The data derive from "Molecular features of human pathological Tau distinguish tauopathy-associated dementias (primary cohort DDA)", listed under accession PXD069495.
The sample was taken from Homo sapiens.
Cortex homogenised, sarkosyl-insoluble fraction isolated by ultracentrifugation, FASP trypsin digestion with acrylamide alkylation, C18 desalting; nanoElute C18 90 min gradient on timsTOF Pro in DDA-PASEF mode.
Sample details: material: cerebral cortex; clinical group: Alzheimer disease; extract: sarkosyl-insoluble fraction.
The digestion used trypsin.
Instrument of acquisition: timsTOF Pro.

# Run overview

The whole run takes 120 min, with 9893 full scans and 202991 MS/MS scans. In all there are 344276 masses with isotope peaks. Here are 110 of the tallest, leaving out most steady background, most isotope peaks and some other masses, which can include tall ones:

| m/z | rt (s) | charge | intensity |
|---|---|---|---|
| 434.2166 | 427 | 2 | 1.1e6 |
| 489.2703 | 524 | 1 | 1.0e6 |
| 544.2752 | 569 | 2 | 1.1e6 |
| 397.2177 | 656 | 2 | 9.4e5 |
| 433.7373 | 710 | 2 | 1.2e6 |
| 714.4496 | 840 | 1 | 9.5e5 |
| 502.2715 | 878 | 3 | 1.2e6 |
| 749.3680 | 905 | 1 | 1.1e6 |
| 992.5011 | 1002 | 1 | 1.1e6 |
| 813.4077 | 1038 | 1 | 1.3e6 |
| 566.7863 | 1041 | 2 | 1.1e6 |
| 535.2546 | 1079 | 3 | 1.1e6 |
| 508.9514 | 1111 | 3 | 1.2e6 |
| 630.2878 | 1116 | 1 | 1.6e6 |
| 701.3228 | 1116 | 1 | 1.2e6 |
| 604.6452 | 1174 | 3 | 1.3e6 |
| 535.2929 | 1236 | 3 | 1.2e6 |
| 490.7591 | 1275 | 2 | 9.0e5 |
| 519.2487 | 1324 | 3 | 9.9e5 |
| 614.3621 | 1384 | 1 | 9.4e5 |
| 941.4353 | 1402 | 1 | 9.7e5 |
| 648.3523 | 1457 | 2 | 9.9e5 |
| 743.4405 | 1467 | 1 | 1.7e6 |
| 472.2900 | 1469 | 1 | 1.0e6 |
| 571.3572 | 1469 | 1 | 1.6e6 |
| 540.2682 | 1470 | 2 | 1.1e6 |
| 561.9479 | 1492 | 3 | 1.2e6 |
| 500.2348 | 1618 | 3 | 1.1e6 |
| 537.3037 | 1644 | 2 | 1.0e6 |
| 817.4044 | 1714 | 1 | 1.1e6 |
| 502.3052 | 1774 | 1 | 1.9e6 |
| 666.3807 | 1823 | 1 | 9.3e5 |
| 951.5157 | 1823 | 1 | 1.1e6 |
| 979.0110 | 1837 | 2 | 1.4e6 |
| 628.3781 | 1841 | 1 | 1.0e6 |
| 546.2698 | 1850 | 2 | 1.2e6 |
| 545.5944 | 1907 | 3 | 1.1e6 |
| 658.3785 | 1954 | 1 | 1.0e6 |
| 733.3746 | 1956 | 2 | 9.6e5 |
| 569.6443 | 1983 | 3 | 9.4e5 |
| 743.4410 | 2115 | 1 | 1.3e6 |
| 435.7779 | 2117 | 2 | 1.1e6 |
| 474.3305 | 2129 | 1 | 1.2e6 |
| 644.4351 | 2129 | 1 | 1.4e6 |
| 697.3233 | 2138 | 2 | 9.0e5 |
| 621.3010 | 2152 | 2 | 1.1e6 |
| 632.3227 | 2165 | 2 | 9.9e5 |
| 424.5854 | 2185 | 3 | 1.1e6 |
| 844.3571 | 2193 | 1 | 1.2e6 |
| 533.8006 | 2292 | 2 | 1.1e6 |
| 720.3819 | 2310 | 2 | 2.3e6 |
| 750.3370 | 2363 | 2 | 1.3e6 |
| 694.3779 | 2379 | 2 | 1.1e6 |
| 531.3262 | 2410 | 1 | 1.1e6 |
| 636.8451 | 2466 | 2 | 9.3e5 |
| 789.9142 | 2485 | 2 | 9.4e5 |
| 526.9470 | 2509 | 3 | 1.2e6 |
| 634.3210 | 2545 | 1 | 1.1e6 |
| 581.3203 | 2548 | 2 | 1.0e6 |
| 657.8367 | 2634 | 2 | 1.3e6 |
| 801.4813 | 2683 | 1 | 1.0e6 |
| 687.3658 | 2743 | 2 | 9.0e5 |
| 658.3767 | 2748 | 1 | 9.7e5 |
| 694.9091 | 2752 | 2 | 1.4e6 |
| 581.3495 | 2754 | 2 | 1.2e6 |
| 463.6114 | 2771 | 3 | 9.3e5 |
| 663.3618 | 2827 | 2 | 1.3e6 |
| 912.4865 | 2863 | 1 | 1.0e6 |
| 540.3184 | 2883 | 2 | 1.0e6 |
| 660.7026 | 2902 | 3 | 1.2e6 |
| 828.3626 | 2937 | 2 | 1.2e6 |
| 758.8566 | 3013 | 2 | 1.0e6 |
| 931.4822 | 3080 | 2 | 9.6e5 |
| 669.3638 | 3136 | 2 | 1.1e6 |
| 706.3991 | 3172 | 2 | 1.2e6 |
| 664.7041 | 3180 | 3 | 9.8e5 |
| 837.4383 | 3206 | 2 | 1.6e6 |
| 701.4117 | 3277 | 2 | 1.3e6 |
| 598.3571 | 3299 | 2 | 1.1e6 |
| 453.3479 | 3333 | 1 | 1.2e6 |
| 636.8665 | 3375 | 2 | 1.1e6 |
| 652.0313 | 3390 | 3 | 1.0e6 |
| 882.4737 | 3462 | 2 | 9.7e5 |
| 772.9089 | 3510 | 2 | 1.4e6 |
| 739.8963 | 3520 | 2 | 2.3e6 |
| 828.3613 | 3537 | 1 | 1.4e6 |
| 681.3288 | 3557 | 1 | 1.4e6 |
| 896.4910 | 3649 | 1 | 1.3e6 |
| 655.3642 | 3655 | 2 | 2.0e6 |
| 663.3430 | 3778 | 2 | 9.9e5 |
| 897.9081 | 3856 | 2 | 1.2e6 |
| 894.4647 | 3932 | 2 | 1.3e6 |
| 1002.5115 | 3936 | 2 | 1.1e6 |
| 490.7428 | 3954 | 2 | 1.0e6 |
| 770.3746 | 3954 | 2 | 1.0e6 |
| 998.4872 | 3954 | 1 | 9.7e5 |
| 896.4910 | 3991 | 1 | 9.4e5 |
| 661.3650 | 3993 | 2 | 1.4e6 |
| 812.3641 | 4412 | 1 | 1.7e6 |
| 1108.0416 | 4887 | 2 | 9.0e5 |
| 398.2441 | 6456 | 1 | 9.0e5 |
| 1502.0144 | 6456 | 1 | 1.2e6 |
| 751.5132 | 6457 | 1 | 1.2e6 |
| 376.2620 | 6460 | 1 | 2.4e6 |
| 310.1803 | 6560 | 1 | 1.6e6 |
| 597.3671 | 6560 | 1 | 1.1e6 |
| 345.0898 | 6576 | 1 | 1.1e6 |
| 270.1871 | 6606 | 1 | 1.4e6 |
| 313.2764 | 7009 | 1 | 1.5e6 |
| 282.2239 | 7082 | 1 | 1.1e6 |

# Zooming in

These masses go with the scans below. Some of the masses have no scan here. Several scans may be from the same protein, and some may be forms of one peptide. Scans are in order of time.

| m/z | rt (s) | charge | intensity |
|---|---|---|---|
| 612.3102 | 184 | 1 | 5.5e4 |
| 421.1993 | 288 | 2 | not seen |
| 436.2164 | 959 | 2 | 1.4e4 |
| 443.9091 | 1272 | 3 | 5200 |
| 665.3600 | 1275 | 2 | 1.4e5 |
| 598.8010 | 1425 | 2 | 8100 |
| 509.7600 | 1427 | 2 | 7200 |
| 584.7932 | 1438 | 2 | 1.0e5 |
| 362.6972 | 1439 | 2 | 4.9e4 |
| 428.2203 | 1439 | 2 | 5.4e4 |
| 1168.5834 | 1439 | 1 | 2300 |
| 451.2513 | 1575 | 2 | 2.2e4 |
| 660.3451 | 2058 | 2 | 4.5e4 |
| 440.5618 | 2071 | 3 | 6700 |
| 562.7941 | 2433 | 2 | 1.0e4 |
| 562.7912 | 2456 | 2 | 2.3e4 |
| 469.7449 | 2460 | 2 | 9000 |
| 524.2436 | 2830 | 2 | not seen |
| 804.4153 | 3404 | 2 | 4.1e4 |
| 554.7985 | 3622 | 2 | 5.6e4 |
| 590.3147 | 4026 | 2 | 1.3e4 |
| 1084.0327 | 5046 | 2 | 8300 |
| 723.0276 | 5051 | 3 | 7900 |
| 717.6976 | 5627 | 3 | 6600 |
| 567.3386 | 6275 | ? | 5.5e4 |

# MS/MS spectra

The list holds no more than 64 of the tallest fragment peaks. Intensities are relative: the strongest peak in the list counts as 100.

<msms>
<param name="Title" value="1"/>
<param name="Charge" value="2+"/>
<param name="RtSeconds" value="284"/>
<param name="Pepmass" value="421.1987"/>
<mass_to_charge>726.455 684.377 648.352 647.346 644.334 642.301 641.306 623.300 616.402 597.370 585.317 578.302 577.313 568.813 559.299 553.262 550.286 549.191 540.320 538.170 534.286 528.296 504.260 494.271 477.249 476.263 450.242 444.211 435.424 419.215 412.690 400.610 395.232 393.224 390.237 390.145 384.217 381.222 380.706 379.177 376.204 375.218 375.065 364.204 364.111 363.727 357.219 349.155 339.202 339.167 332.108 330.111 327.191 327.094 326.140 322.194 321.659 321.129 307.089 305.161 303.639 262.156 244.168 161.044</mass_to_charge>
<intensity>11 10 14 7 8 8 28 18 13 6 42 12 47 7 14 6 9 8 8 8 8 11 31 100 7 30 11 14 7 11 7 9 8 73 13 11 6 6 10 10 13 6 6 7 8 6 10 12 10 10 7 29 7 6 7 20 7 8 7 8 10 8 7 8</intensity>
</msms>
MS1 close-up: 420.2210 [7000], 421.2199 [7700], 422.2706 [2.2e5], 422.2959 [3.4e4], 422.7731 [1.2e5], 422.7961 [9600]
Suggested sequence: EAM(ox)TAFR, probability 99%
Assignments: 305.161: y(2)-NH3, 322.194: y(2), 330.111: b(3)-H2O, 376.204: y(3)-NH3, 393.224: y(3), 412.690: p-NH3 2+, 476.263: y(4)-H2O, 477.249: y(4)-NH3, 494.271: y(4), 577.313: y(5)-CH4SO, 623.300: y(5)-H2O, 641.306: y(5)

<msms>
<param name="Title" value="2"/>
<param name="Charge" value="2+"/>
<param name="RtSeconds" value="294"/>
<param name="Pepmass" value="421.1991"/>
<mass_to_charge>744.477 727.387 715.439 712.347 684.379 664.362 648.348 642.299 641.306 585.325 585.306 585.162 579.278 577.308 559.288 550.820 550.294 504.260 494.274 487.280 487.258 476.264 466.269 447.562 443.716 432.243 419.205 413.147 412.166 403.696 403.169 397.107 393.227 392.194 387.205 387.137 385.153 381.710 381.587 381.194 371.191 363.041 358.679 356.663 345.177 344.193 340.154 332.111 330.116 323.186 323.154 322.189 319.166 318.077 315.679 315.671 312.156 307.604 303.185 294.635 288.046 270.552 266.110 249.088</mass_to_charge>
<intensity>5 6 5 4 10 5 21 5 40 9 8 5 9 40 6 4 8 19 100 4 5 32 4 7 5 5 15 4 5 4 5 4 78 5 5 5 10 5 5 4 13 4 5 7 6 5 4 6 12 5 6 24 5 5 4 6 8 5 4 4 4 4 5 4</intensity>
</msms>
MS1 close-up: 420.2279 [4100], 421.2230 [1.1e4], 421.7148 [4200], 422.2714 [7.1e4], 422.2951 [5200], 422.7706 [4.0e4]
The same precursor as scan 1 and at about the same time. Shared peaks include scan 1's y(2), y(3), y(4) and y(5).
Suggested sequence: EAM(ox)TAFR, probability 99%
Assignments: 312.156: y(5)-H2O 2+, 322.189: y(2), 330.116: b(3)-H2O, 393.227: y(3), 476.264: y(4)-H2O, 494.274: y(4), 577.308: y(5)-CH4SO, 641.306: y(5), 648.348: y(6)-CH4SO, 712.347: y(6)

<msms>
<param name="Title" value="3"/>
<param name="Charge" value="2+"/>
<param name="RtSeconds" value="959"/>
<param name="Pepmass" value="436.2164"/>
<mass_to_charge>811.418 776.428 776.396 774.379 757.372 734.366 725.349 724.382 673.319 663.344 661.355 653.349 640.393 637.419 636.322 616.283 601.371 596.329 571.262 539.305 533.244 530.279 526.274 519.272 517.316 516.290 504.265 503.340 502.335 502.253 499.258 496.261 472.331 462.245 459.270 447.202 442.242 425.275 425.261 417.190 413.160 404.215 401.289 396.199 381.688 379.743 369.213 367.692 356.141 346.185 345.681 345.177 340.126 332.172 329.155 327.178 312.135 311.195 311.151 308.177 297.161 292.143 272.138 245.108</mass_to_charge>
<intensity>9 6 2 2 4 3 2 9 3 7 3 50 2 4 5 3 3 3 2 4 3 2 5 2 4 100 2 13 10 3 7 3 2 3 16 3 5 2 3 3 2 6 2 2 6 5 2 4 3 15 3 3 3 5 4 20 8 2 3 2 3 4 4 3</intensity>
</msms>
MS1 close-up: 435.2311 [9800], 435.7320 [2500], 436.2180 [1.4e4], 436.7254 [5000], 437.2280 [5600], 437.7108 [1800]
Suggested sequence: M(ox)AHGLGNR, probability 99%
Assignments: 272.138: y(2)-NH3, 292.143: b(3)-CH4SO, 327.178: y(6) 2+, 329.155: y(3)-NH3, 346.185: y(3), 356.141: b(3), 404.215: p-CH4SO 2+, 413.160: b(4), 442.242: y(4)-NH3, 459.270: y(4), 462.245: b(5)-CH4SO, 499.258: y(5)-NH3, 516.290: y(5), 519.272: b(6)-CH4SO, 636.322: y(6)-NH3, 653.349: y(6), 724.382: y(7)

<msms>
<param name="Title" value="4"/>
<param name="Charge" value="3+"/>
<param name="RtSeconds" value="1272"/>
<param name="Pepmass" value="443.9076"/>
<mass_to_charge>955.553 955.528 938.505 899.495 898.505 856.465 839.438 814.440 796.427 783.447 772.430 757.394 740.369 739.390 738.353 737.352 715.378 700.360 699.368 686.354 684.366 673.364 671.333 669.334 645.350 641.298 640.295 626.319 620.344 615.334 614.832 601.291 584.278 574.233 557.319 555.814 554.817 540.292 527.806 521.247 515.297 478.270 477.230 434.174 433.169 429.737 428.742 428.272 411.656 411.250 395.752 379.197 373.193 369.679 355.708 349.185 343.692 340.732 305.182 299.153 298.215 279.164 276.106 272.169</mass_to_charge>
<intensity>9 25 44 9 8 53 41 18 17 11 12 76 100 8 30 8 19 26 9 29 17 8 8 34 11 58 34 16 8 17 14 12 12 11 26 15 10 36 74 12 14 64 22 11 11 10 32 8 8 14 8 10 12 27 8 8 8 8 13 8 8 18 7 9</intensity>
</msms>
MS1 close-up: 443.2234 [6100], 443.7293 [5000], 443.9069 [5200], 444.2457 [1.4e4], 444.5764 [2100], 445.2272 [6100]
Suggested sequence: TC(pam)VVVAEERPR, probability 99%
Assignments: 272.169: y(2), 276.106: b(2), 279.164: y(4) 2+, 298.215: internal-VVV, 373.193: internal-C(pam)VV, 379.197: y(6) 2+, 411.250: y(3)-NH3, 428.272: y(3), 428.742: y(7) 2+, 478.270: y(8) 2+, 521.247: b(9)-NH3 2+, 527.806: y(9) 2+, 540.292: y(4)-NH3, 557.319: y(4), 614.832: y(10) 2+, 615.334: y(10) 2+ 13C, 669.334: y(5)-NH3, 686.354: y(5), 739.390: y(6)-H2O, 740.369: y(6)-NH3, 757.394: y(6), 839.438: y(7)-NH3, 856.465: y(7), 938.505: y(8)-NH3, 955.528: y(8)

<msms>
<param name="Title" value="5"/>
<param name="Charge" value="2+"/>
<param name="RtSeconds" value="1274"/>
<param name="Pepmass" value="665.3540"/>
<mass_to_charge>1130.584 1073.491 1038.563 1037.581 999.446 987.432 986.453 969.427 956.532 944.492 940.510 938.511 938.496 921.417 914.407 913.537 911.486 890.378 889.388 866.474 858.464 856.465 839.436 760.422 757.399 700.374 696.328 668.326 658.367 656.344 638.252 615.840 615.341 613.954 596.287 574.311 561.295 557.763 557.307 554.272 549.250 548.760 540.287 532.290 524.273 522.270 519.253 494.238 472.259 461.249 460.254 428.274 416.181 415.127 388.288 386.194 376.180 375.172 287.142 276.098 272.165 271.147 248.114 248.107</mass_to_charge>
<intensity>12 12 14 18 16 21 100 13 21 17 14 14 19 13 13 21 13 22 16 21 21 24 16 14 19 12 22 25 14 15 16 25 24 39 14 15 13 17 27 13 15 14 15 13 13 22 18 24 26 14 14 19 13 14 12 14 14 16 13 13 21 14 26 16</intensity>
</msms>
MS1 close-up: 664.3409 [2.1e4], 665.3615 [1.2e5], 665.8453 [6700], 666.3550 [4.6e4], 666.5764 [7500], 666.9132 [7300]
The same neutral mass as scan 4, at another charge and at about the same time. Shared peaks include that scan's y(3), y(4), y(6) and y(7).
Suggested sequence: TC(pam)VVVAEERPR, probability 99%
Assignments: 248.107: a(2), 276.098: b(2), 375.172: b(3), 428.274: y(3), 540.287: y(4)-NH3, 557.307: y(4), 656.344: p-H2O 2+, 757.399: y(6), 839.436: y(7)-NH3, 856.465: y(7), 938.511: y(8)-NH3, 1037.581: y(9)-NH3

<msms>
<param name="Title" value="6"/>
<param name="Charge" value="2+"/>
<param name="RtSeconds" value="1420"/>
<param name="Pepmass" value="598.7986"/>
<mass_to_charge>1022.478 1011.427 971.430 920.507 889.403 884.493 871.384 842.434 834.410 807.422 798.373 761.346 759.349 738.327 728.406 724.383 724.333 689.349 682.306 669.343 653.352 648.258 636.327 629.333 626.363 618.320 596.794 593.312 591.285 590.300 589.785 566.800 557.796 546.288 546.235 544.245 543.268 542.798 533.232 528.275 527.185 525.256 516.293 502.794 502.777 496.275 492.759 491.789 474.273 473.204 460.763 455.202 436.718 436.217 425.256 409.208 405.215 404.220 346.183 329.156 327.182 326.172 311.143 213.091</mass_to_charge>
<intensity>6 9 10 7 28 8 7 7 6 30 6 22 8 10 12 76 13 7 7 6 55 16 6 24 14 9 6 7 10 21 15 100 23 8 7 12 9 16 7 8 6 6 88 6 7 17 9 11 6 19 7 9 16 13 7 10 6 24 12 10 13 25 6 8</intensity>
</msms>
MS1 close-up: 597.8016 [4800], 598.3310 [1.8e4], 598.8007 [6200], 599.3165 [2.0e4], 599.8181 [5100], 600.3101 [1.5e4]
Against scan 3, this peptide measures about 325.16 Da heavier. The peaks in common include that scan's y(3), y(5), y(6), y(6) 2+ and y(7). Shifted by that mass: scan 3's b(4) to 738.327 (b(7) here).
Suggested sequence: (fo)-EALMAHGLGNR, probability 50% / other, probability 50%
Assignments: 327.182: y(6) 2+, 329.156: y(3)-NH3, 346.183: y(3), 455.202: b(4)-H2O, 473.204: b(4), 516.293: y(5), 544.245: b(5), 589.785: p-H2O 2+, 636.327: y(6)-NH3, 653.352: y(6), 724.383: y(7), 738.327: b(7), 1022.478: b(10)

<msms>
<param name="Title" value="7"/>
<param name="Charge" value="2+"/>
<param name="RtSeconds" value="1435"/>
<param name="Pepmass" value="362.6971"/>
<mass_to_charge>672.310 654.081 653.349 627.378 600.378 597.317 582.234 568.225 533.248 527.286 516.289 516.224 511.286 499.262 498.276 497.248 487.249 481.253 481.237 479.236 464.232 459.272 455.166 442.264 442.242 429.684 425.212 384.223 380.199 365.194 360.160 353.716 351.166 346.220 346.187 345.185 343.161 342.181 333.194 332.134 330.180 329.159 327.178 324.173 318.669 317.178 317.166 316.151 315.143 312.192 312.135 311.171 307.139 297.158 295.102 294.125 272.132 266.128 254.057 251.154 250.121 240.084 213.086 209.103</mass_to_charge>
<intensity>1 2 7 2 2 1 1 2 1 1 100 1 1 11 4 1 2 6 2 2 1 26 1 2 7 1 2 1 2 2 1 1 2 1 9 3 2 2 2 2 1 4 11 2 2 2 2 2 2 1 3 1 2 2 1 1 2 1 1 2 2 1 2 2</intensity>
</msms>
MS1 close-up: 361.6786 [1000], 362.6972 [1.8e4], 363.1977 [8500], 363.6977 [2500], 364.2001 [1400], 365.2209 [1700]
Relative to scan 3, this peptide measures about 147.04 Da lighter. Recurring here: scan 3's y(3), y(4), y(5), y(6) and y(6) 2+. Shifted by that mass: scan 3's b(3) to 209.103 (b(2) here), b(4) to 266.128 (b(3) here).
Suggested sequence: AHGLGNR, probability 95%
Assignments: 209.103: b(2), 266.128: b(3), 272.132: y(2)-NH3, 318.669: y(6)-NH3 2+, 327.178: y(6) 2+, 329.159: y(3)-NH3, 346.187: y(3), 365.194: internal-HGLG, 442.242: y(4)-NH3, 459.272: y(4), 499.262: y(5)-NH3, 516.289: y(5), 533.248: b(6)-NH3, 653.349: y(6)

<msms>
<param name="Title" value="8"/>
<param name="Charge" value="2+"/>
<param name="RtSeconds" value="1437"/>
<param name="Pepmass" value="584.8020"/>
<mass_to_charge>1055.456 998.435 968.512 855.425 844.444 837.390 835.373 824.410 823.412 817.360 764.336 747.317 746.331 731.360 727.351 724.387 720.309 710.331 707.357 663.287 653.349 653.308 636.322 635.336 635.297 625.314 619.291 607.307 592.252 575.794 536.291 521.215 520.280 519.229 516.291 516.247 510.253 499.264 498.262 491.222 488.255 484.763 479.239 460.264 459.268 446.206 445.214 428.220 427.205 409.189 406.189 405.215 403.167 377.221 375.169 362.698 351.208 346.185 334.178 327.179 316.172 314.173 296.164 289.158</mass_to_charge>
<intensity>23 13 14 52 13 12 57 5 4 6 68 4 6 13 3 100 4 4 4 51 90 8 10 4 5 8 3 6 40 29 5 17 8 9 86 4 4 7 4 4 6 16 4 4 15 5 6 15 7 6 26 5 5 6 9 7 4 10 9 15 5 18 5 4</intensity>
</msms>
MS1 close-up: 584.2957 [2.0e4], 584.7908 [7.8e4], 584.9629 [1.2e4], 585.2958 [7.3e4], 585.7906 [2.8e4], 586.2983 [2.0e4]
Relative to scan 7, this peptide measures about 444.21 Da heavier. The two peak together, so the shorter may have broken off the longer in the ion source. The peaks in common include that scan's y(3), y(4), y(5), y(6) and y(6) 2+. Shifted by that mass: that scan's b(2) to 653.308 (b(6) here), b(3) to 710.331 (b(7) here).
Suggested sequence: EALMAHGLGNR, probability 99%
Assignments: 296.164: b(3)-H2O, 314.173: b(3), 316.172: internal-ALM, 327.179: y(6) 2+, 346.185: y(3), 362.698: y(7) 2+, 427.205: b(4)-H2O, 428.220: y(8) 2+, 445.214: b(4), 459.268: y(4), 484.763: y(9) 2+, 488.255: a(5), 499.264: y(5)-NH3, 516.247: b(5), 516.291: y(5), 520.280: y(10) 2+, 575.794: p-H2O 2+, 625.314: a(6), 635.297: b(6)-H2O, 636.322: y(6)-NH3, 653.308: b(6), 653.349: y(6), 707.357: y(7)-NH3, 710.331: b(7), 724.387: y(7), 823.412: b(8), 855.425: y(8), 968.512: y(9)

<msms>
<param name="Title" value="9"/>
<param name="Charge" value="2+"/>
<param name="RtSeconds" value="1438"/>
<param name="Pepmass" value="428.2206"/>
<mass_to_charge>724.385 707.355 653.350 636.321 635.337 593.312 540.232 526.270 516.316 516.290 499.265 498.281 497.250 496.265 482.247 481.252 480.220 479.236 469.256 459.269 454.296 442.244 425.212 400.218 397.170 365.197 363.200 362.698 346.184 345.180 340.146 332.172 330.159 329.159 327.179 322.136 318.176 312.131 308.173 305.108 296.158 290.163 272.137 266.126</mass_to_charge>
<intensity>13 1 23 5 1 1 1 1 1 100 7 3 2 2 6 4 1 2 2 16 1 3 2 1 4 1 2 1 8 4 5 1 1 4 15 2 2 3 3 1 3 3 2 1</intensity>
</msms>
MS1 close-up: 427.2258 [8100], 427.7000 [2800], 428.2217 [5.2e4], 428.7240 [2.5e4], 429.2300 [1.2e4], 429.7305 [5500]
Relative to scan 3, the neutral mass is about 15.99 Da lighter. The peaks in common include that scan's y(3), y(4), y(5), y(6), y(6) 2+ and y(7). Shifted by that mass: scan 3's b(3) to 340.146, b(4) to 397.170.
Suggested sequence: MAHGLGNR, probability 99%
Assignments: 266.126: internal-AHG, 272.137: y(2)-NH3, 308.173: internal-HGL, 322.136: b(3)-H2O, 327.179: y(6) 2+, 329.159: y(3)-NH3, 340.146: b(3), 346.184: y(3), 362.698: y(7) 2+, 365.197: internal-HGLG, 397.170: b(4), 442.244: y(4)-NH3, 459.269: y(4), 499.265: y(5)-NH3, 516.290: y(5), 636.321: y(6)-NH3, 653.350: y(6), 707.355: y(7)-NH3, 724.385: y(7)

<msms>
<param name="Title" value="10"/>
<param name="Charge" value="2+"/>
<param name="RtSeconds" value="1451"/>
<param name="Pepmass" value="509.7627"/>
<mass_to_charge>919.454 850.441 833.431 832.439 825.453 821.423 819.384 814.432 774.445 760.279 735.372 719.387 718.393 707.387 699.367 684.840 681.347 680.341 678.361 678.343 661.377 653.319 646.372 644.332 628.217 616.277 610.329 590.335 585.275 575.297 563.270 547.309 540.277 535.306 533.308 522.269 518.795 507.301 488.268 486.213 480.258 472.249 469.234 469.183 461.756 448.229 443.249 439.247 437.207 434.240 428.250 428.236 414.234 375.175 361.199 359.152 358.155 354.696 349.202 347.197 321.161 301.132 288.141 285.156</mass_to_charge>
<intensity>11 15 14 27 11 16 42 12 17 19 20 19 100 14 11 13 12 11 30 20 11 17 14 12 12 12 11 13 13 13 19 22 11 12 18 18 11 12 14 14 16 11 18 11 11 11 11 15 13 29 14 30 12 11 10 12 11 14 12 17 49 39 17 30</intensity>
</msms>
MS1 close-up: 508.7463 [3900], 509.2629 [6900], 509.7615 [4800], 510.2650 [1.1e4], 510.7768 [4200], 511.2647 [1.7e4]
Suggested sequence: YHGQVLC(pam)K, probability 99%
Assignments: 285.156: internal-GQV, 301.132: b(2), 321.161: y(2), 358.155: b(3), 428.236: y(7) 2+, 434.240: y(3), 469.183: b(4)-NH3, 486.213: b(4), 533.308: y(4), 585.275: b(5), 644.332: y(5)-NH3, 661.377: y(5), 680.341: b(6)-H2O, 681.347: b(6)-NH3, 718.393: y(6)

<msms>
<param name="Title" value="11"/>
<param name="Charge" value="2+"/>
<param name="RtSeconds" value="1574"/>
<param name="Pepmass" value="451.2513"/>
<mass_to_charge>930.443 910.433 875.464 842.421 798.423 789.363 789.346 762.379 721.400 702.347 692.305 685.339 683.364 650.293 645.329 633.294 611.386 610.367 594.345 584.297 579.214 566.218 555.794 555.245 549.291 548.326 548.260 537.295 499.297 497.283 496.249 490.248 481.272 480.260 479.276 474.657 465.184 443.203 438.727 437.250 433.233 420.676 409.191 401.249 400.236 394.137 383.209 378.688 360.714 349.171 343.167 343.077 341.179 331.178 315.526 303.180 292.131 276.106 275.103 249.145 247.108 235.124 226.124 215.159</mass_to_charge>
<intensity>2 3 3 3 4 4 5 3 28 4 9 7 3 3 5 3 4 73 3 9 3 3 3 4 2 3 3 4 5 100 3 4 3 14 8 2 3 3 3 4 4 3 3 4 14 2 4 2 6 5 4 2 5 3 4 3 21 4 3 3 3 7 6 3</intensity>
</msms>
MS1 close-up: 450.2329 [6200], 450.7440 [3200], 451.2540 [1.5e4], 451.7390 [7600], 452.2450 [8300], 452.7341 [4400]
Suggested sequence: YQLPPGAR, probability 98%
Assignments: 249.145: y(5) 2+, 275.103: b(2)-NH3, 292.131: b(2), 303.180: y(3), 383.209: y(4)-NH3, 400.236: y(4), 480.260: y(5)-NH3, 497.283: y(5), 610.367: y(6), 721.400: y(7)-NH3

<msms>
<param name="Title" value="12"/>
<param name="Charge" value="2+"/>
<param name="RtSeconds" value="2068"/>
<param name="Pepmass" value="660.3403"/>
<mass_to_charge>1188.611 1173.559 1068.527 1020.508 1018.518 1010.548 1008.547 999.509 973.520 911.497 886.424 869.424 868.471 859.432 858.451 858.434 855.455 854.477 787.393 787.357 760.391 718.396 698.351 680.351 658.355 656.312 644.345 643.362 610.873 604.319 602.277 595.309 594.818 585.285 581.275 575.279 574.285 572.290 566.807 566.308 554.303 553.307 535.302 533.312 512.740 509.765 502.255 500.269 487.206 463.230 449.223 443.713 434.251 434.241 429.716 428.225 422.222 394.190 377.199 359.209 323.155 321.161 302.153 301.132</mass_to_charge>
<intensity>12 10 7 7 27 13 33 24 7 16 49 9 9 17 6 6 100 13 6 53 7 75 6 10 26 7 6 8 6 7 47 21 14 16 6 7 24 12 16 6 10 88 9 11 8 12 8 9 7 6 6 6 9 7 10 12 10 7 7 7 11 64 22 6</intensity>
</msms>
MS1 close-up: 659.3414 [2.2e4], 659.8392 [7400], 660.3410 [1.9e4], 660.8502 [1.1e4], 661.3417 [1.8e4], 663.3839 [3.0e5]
Relative to scan 10, the neutral mass is about 301.16 Da heavier. Recurring here: scan 10's y(2), y(3), y(4), y(6) and y(7) 2+. Shifted by that mass: scan 10's b(2) to 602.277 (b(5) here), b(4) to 787.357 (b(7) here), b(5) to 886.424 (b(8) here).
Suggested sequence: MGLYHGQVLC(pam)K, probability 99%
Assignments: 301.132: internal-YH, 302.153: b(3), 321.161: y(2), 428.225: y(7) 2+, 434.241: y(3), 443.713: b(8) 2+, 509.765: y(8) 2+, 533.312: y(4), 566.308: y(9) 2+, 574.285: a(5), 594.818: y(10) 2+, 602.277: b(5), 644.345: y(5)-NH3, 718.396: y(6), 787.357: b(7), 855.455: y(7), 858.434: a(8), 886.424: b(8), 999.509: b(9), 1018.518: y(8), 1173.559: b(10), 1188.611: y(10)

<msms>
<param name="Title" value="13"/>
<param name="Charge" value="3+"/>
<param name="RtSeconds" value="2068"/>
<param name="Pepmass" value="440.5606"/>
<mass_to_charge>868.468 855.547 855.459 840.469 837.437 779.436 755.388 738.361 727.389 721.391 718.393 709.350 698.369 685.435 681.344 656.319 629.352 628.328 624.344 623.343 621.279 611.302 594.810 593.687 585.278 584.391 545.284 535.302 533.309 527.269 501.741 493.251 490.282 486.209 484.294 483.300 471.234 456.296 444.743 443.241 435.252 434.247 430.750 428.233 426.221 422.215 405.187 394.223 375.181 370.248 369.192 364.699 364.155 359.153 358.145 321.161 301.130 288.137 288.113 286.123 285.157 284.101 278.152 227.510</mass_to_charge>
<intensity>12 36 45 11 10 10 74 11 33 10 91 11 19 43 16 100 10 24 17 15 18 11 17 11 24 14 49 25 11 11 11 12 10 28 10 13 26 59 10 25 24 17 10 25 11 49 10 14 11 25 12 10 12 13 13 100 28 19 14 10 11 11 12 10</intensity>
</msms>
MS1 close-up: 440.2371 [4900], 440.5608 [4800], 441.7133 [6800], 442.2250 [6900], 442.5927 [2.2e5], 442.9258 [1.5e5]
The same neutral mass as scan 12, at another charge and at about the same time. Shared peaks include that scan's y(2), y(3), y(4), y(6), y(7), y(7) 2+ and y(10) 2+.
Suggested sequence: MGLYHGQVLC(pam)K, probability 99%
Assignments: 285.157: internal-GQV, 321.161: y(2), 422.215: internal-HGQV, 428.233: y(7) 2+, 434.247: y(3), 533.309: y(4), 594.810: y(10) 2+, 718.393: y(6), 855.459: y(7)

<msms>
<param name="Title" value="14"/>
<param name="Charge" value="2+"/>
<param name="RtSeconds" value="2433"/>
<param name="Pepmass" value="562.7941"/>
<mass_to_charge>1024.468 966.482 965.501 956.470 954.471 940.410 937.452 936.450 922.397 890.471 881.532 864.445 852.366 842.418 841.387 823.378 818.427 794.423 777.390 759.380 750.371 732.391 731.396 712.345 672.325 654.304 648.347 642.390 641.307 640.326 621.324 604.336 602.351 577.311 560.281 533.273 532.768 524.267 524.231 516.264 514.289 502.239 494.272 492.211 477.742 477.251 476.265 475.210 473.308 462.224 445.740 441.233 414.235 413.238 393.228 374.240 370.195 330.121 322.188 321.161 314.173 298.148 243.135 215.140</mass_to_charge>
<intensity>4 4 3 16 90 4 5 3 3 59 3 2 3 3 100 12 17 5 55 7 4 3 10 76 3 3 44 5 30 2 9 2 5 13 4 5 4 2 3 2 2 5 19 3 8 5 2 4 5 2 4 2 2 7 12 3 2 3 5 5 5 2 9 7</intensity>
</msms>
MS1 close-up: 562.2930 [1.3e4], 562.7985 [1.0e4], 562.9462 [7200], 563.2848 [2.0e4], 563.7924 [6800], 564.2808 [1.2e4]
Relative to scan 2, the neutral mass is about 283.19 Da heavier. The peaks in common include that scan's y(2), y(3), y(4), y(5) and y(6).
Suggested sequence: AVLEAM(ox)TAFR, probability 99%
Assignments: 215.140: internal-LE-CO, 243.135: internal-LE, 314.173: internal-LEA, 321.161: y(5) 2+, 322.188: y(2), 393.228: y(3), 413.238: b(4), 445.740: y(8)-CH4SO 2+, 476.265: y(4)-H2O, 477.251: y(4)-NH3, 477.742: y(8) 2+, 494.272: y(4), 577.311: y(5)-CH4SO, 641.307: y(5), 648.347: y(6)-CH4SO, 712.345: y(6), 777.390: y(7)-CH4SO, 823.378: y(7)-H2O, 841.387: y(7), 890.471: y(8)-CH4SO, 937.452: y(8)-NH3, 954.471: y(8)

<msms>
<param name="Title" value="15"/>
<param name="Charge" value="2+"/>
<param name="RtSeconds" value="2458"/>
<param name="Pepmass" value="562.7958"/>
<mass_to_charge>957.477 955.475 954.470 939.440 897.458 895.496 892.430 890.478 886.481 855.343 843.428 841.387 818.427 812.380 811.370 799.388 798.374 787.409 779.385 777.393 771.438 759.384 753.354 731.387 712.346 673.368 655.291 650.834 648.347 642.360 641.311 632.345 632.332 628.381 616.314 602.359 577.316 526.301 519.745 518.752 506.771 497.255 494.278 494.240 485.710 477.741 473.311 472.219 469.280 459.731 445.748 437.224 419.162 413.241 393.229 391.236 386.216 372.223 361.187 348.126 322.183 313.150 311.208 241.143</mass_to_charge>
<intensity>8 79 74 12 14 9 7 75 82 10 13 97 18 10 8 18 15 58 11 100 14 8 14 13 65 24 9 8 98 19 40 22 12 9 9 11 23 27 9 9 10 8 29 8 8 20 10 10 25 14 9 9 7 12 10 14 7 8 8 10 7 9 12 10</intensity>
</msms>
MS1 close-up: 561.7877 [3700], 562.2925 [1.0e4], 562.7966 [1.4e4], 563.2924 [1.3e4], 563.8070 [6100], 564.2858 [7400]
The same precursor as scan 14 and at about the same time. Shared peaks include scan 14's y(2), y(3), y(4), y(5), y(6), y(7), y(8) and y(8) 2+.
Suggested sequence: AVLEAM(ox)TAFR, probability 99%
Assignments: 322.183: y(2), 348.126: internal-EAM(ox), 393.229: y(3), 413.241: b(4), 477.741: y(8) 2+, 494.278: y(4), 518.752: y(9)-NH3 2+, 641.311: y(5), 648.347: y(6)-CH4SO, 712.346: y(6), 777.393: y(7)-CH4SO, 841.387: y(7), 890.478: y(8)-CH4SO, 954.470: y(8), 955.475: y(8) 13C

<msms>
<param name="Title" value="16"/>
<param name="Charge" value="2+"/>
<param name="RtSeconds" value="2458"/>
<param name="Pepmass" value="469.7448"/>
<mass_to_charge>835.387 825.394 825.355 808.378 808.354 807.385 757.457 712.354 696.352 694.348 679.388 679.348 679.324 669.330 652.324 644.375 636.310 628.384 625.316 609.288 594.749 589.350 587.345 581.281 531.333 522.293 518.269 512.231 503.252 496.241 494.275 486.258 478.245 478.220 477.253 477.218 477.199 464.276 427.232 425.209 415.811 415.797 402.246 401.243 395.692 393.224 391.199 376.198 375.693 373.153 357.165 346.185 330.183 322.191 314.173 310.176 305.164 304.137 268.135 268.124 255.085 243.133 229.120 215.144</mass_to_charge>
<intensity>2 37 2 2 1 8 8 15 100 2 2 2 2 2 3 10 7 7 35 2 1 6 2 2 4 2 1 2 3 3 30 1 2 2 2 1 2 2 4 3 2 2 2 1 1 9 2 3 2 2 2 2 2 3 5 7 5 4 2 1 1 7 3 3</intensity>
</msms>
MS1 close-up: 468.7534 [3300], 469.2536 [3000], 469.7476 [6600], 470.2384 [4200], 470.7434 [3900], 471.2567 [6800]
Compared with scan 2, the neutral mass is about 97.09 Da heavier. The peaks in common include that scan's y(2), y(3) and y(4).
Suggested sequence: LEAMTAFR, probability 99%
Assignments: 243.133: b(2), 305.164: y(2)-NH3, 314.173: b(3), 322.191: y(2), 376.198: y(3)-NH3, 393.224: y(3), 477.253: y(4)-NH3, 494.275: y(4), 625.316: y(5), 679.324: y(6)-NH3, 696.352: y(6), 807.385: y(7)-H2O, 825.394: y(7)

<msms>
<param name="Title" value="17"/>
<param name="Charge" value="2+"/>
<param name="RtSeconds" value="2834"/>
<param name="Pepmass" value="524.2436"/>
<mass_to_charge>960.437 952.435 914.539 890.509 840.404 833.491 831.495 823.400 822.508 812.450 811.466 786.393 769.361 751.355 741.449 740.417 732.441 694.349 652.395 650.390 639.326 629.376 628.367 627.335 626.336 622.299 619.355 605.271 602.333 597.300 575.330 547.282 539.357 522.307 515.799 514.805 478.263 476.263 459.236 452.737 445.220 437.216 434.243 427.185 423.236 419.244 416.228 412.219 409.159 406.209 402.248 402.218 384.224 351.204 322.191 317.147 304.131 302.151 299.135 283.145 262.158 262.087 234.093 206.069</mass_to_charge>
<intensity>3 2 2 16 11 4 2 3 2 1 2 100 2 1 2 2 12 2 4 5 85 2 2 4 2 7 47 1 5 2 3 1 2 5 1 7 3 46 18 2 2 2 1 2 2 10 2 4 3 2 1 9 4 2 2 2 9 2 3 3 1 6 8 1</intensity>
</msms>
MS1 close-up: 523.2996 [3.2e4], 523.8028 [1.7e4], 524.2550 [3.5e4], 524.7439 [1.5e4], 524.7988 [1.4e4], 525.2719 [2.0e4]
Suggested sequence: SC(pam)FYGPFR, probability 99%
Assignments: 234.093: a(2), 262.087: b(2), 302.151: internal-GPF, 322.191: y(2), 402.218: y(3)-NH3, 409.159: b(3), 419.244: y(3), 459.236: y(4)-NH3, 476.263: y(4), 622.299: y(5)-NH3, 639.326: y(5), 769.361: y(6)-NH3, 786.393: y(6), 960.437: y(7)

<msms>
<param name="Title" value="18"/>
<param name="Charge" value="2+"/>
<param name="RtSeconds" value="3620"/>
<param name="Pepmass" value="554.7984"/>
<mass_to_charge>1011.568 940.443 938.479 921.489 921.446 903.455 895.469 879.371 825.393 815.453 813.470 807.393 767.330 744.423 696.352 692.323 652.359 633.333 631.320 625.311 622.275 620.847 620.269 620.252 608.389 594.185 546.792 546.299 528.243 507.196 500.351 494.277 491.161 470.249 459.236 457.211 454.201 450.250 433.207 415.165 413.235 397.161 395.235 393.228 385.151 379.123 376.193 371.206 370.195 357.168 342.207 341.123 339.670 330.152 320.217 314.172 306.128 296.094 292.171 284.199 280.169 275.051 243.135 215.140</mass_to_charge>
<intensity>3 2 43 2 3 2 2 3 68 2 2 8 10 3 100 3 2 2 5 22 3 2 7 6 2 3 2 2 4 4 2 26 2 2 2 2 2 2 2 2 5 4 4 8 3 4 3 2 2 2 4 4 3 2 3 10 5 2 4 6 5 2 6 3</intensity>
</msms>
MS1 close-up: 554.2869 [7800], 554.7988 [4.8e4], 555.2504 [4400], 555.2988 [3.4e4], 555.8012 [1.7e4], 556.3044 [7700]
Against scan 14, this peptide measures about 15.99 Da lighter. Recurring here: that scan's b(4), y(3) and y(4). Shifted by that mass: that scan's y(5) to 625.311, y(6) to 696.352, y(7) to 825.393, y(8) to 938.479.
Suggested sequence: AVLEAMTAFR, probability 99%
Assignments: 215.140: internal-LE-CO, 243.135: internal-LE, 284.199: b(3), 314.172: internal-LEA, 339.670: y(6)-H2O 2+, 376.193: y(3)-NH3, 393.228: y(3), 395.235: b(4)-H2O, 413.235: b(4), 494.277: y(4), 625.311: y(5), 696.352: y(6), 807.393: y(7)-H2O, 825.393: y(7), 921.446: y(8)-NH3, 938.479: y(8)

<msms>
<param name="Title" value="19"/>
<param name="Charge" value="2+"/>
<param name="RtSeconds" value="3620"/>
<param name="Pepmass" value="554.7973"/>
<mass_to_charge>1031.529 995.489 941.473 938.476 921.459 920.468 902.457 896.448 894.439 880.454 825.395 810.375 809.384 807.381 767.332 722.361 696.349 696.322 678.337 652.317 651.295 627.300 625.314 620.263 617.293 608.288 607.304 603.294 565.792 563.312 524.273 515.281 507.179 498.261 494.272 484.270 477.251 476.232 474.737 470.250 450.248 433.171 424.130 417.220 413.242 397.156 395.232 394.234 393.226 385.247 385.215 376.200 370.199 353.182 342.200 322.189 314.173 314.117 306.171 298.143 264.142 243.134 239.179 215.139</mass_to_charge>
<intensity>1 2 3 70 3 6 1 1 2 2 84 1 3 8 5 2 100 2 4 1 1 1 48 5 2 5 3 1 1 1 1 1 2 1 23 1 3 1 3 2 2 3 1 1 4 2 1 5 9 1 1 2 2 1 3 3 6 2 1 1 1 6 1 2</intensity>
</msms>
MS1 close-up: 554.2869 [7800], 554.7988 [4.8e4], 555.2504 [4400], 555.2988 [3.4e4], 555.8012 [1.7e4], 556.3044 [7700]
Same precursor as scan 18 and at about the same time. The peaks in common include that scan's b(4), y(3), y(4), y(5), y(6), y(7) and y(8).
Suggested sequence: AVLEAMTAFR, probability 99%
Assignments: 215.139: internal-LE-CO, 243.134: internal-LE, 314.173: internal-LEA, 322.189: y(2), 342.200: internal-VLE, 376.200: y(3)-NH3, 385.247: a(4), 393.226: y(3), 395.232: b(4)-H2O, 413.242: b(4), 477.251: y(4)-NH3, 494.272: y(4), 607.304: y(5)-H2O, 608.288: y(5)-NH3, 625.314: y(5), 678.337: y(6)-H2O, 696.349: y(6), 807.381: y(7)-H2O, 825.395: y(7), 920.468: y(8)-H2O, 921.459: y(8)-NH3, 938.476: y(8)

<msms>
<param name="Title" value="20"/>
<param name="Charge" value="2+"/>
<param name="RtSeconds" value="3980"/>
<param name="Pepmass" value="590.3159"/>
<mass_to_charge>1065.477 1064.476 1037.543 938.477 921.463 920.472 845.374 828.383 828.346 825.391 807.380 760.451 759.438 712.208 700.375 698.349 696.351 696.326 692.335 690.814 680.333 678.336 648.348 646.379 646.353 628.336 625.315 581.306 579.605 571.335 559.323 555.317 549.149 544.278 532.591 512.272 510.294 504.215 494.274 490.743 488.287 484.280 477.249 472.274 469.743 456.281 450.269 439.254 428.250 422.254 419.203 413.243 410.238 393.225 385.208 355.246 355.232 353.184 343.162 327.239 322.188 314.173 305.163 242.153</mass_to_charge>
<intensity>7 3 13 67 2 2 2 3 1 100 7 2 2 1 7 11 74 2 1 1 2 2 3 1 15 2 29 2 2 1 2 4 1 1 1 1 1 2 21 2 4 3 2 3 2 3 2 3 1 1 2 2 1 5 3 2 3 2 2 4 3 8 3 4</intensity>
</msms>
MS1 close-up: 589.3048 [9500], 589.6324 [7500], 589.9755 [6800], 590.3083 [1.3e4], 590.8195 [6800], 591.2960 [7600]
Compared with scan 18, this peptide measures about 71.04 Da heavier. Shared peaks include scan 18's y(3), y(4), y(5), y(6), y(7) and y(8). Shifted by that mass: that scan's b(3) to 355.232 (b(4) here), b(4) to 484.280 (b(5) here).
Suggested sequence: AAVLEAMTAFR, probability 99%
Assignments: 242.153: b(3), 305.163: y(2)-NH3, 314.173: internal-LEA, 322.188: y(2), 327.239: a(4), 355.232: b(4), 393.225: y(3), 413.243: internal-AVLE, 456.281: a(5), 469.743: y(8) 2+, 477.249: y(4)-NH3, 484.280: b(5), 494.274: y(4), 555.317: b(6), 581.306: p-H2O 2+, 625.315: y(5), 678.336: y(6)-H2O, 696.351: y(6), 807.380: y(7)-H2O, 825.391: y(7), 920.472: y(8)-H2O, 921.463: y(8)-NH3, 938.477: y(8), 1037.543: y(9)

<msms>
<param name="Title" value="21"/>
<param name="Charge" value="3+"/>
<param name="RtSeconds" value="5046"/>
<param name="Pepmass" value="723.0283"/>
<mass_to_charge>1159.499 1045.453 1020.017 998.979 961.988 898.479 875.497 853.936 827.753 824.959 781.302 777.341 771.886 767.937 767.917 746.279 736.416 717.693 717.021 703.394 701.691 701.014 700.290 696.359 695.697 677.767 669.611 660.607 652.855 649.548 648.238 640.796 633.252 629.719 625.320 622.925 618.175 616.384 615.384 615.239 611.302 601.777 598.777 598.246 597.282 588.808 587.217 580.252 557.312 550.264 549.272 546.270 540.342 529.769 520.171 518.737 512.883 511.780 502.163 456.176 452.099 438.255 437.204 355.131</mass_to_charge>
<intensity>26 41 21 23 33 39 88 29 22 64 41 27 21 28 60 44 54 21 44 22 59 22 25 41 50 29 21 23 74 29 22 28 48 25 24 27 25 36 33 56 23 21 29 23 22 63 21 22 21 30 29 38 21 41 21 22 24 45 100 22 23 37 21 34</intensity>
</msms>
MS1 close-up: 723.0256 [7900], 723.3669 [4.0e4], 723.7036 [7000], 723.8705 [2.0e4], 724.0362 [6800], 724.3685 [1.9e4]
Suggested sequence: EGADM(ox)LMVKPGM(ox)PYLDIVR, probability 90%
Assignments: 355.131: b(4)-H2O, 438.255: y(7) 2+, 456.176: b(5)-CH4SO, 502.163: b(5)-H2O, 511.780: y(8) 2+, 520.171: b(5), 588.808: y(10) 2+, 615.239: b(6)-H2O, 615.384: y(5), 633.252: b(6), 652.855: y(11) 2+, 701.691: p-CH4SO 3+, 717.021: p-H2O 3+, 746.279: b(7)-H2O, 767.917: y(13) 2+, 875.497: y(7)

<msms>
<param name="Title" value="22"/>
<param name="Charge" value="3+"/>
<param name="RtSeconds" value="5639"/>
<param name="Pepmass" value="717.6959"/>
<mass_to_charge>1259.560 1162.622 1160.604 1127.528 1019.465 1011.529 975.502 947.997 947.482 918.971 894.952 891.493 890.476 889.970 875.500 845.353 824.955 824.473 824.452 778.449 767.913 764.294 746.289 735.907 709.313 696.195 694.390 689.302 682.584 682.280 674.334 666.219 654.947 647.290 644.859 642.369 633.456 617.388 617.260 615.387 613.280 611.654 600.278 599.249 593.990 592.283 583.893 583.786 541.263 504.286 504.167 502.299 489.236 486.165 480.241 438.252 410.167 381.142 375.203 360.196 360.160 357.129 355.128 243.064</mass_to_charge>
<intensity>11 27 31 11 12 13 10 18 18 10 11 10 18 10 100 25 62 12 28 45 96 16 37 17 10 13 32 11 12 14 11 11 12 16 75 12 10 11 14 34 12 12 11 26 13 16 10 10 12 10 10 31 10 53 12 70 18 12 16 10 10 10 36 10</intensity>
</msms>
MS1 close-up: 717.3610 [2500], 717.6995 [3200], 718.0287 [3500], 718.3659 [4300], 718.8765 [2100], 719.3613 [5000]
Against scan 21, the neutral mass is about 16.00 Da lighter. Recurring here: scan 21's y(5), y(7), y(7) 2+ and y(13) 2+. Moved by the same mass, divided by the ion's charge: that scan's b(5) to 504.167, b(6) to 617.260, y(11) 2+ to 644.859.
Suggested sequence: EGADMLM(ox)VKPGMPYLDIVR, probability 99%
Assignments: 355.128: b(4)-H2O, 360.160: internal-DML, 360.196: internal-LM(ox)V, 375.203: internal-M(ox)VK, 438.252: y(7) 2+, 486.165: b(5)-H2O, 489.236: internal-PYLD, 502.299: y(4), 504.167: b(5), 599.249: b(6)-H2O, 615.387: y(5), 617.260: b(6), 644.859: y(11) 2+, 694.390: y(12) 2+, 735.907: y(13)-CH4SO 2+, 746.289: b(7)-H2O, 764.294: b(7), 767.913: y(13) 2+, 778.449: y(6), 824.452: y(14) 2+, 845.353: b(8)-H2O, 875.500: y(7), 889.970: y(15) 2+, 890.476: y(15) 2+ 13C, 947.482: y(16) 2+, 1011.529: y(18) 2+, 1127.528: b(11)-H2O, 1160.604: y(10), 1259.560: b(12)-NH3

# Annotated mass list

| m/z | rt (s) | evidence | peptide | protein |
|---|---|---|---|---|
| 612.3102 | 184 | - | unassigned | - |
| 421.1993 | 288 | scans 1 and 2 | EAM(ox)TAFR | ALAD |
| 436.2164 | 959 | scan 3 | M(ox)AHGLGNR | ALAD |
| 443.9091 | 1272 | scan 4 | TC(pam)VVVAEERPR | DIP2B (or a close relative) |
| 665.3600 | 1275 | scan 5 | TC(pam)VVVAEERPR | DIP2B (or a close relative) |
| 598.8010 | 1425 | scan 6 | (fo)-EALMAHGLGNR (uncertain) | ALAD, if the peptide is right |
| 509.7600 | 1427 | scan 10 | YHGQVLC(pam)K | HADHA |
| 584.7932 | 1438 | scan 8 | EALMAHGLGNR | ALAD |
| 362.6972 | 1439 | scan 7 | AHGLGNR | ALAD |
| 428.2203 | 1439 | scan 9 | MAHGLGNR | ALAD |
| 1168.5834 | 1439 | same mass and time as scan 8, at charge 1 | EALMAHGLGNR | ALAD |
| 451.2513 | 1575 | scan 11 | YQLPPGAR | ALAD |
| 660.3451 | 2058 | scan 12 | MGLYHGQVLC(pam)K | HADHA |
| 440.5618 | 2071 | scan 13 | MGLYHGQVLC(pam)K | HADHA |
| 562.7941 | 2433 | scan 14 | AVLEAM(ox)TAFR | ALAD |
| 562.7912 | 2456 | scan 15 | AVLEAM(ox)TAFR | ALAD |
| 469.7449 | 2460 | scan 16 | LEAMTAFR | ALAD |
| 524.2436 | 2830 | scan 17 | SC(pam)FYGPFR | ALAD |
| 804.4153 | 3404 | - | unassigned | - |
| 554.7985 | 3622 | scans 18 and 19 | AVLEAMTAFR | ALAD |
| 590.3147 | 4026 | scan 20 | AAVLEAMTAFR | ALAD |
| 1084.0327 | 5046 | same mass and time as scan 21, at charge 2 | EGADM(ox)LMVKPGM(ox)PYLDIVR | ALAD |
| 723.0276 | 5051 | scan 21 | EGADM(ox)LMVKPGM(ox)PYLDIVR | ALAD |
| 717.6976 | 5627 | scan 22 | EGADMLM(ox)VKPGMPYLDIVR | ALAD |
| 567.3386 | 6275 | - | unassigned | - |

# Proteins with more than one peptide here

- Scans 1, 2, 3, 7, 8, 9, 11, 14, 15, 16, 17, 18, 19, 20, 21 and 22: 10 peptides of Delta-aminolevulinic acid dehydratase (ALAD, P13716). These scans cover residues 180-190, 202-209, 224-231, 244-262 and 298-308 of its 330 residues. Scan 6 may belong here too.
- Scans 10, 12 and 13: 2 peptides of Trifunctional enzyme subunit alpha, mitochondrial (HADHA, P40939). These scans cover residues 340-350 of its 763 residues.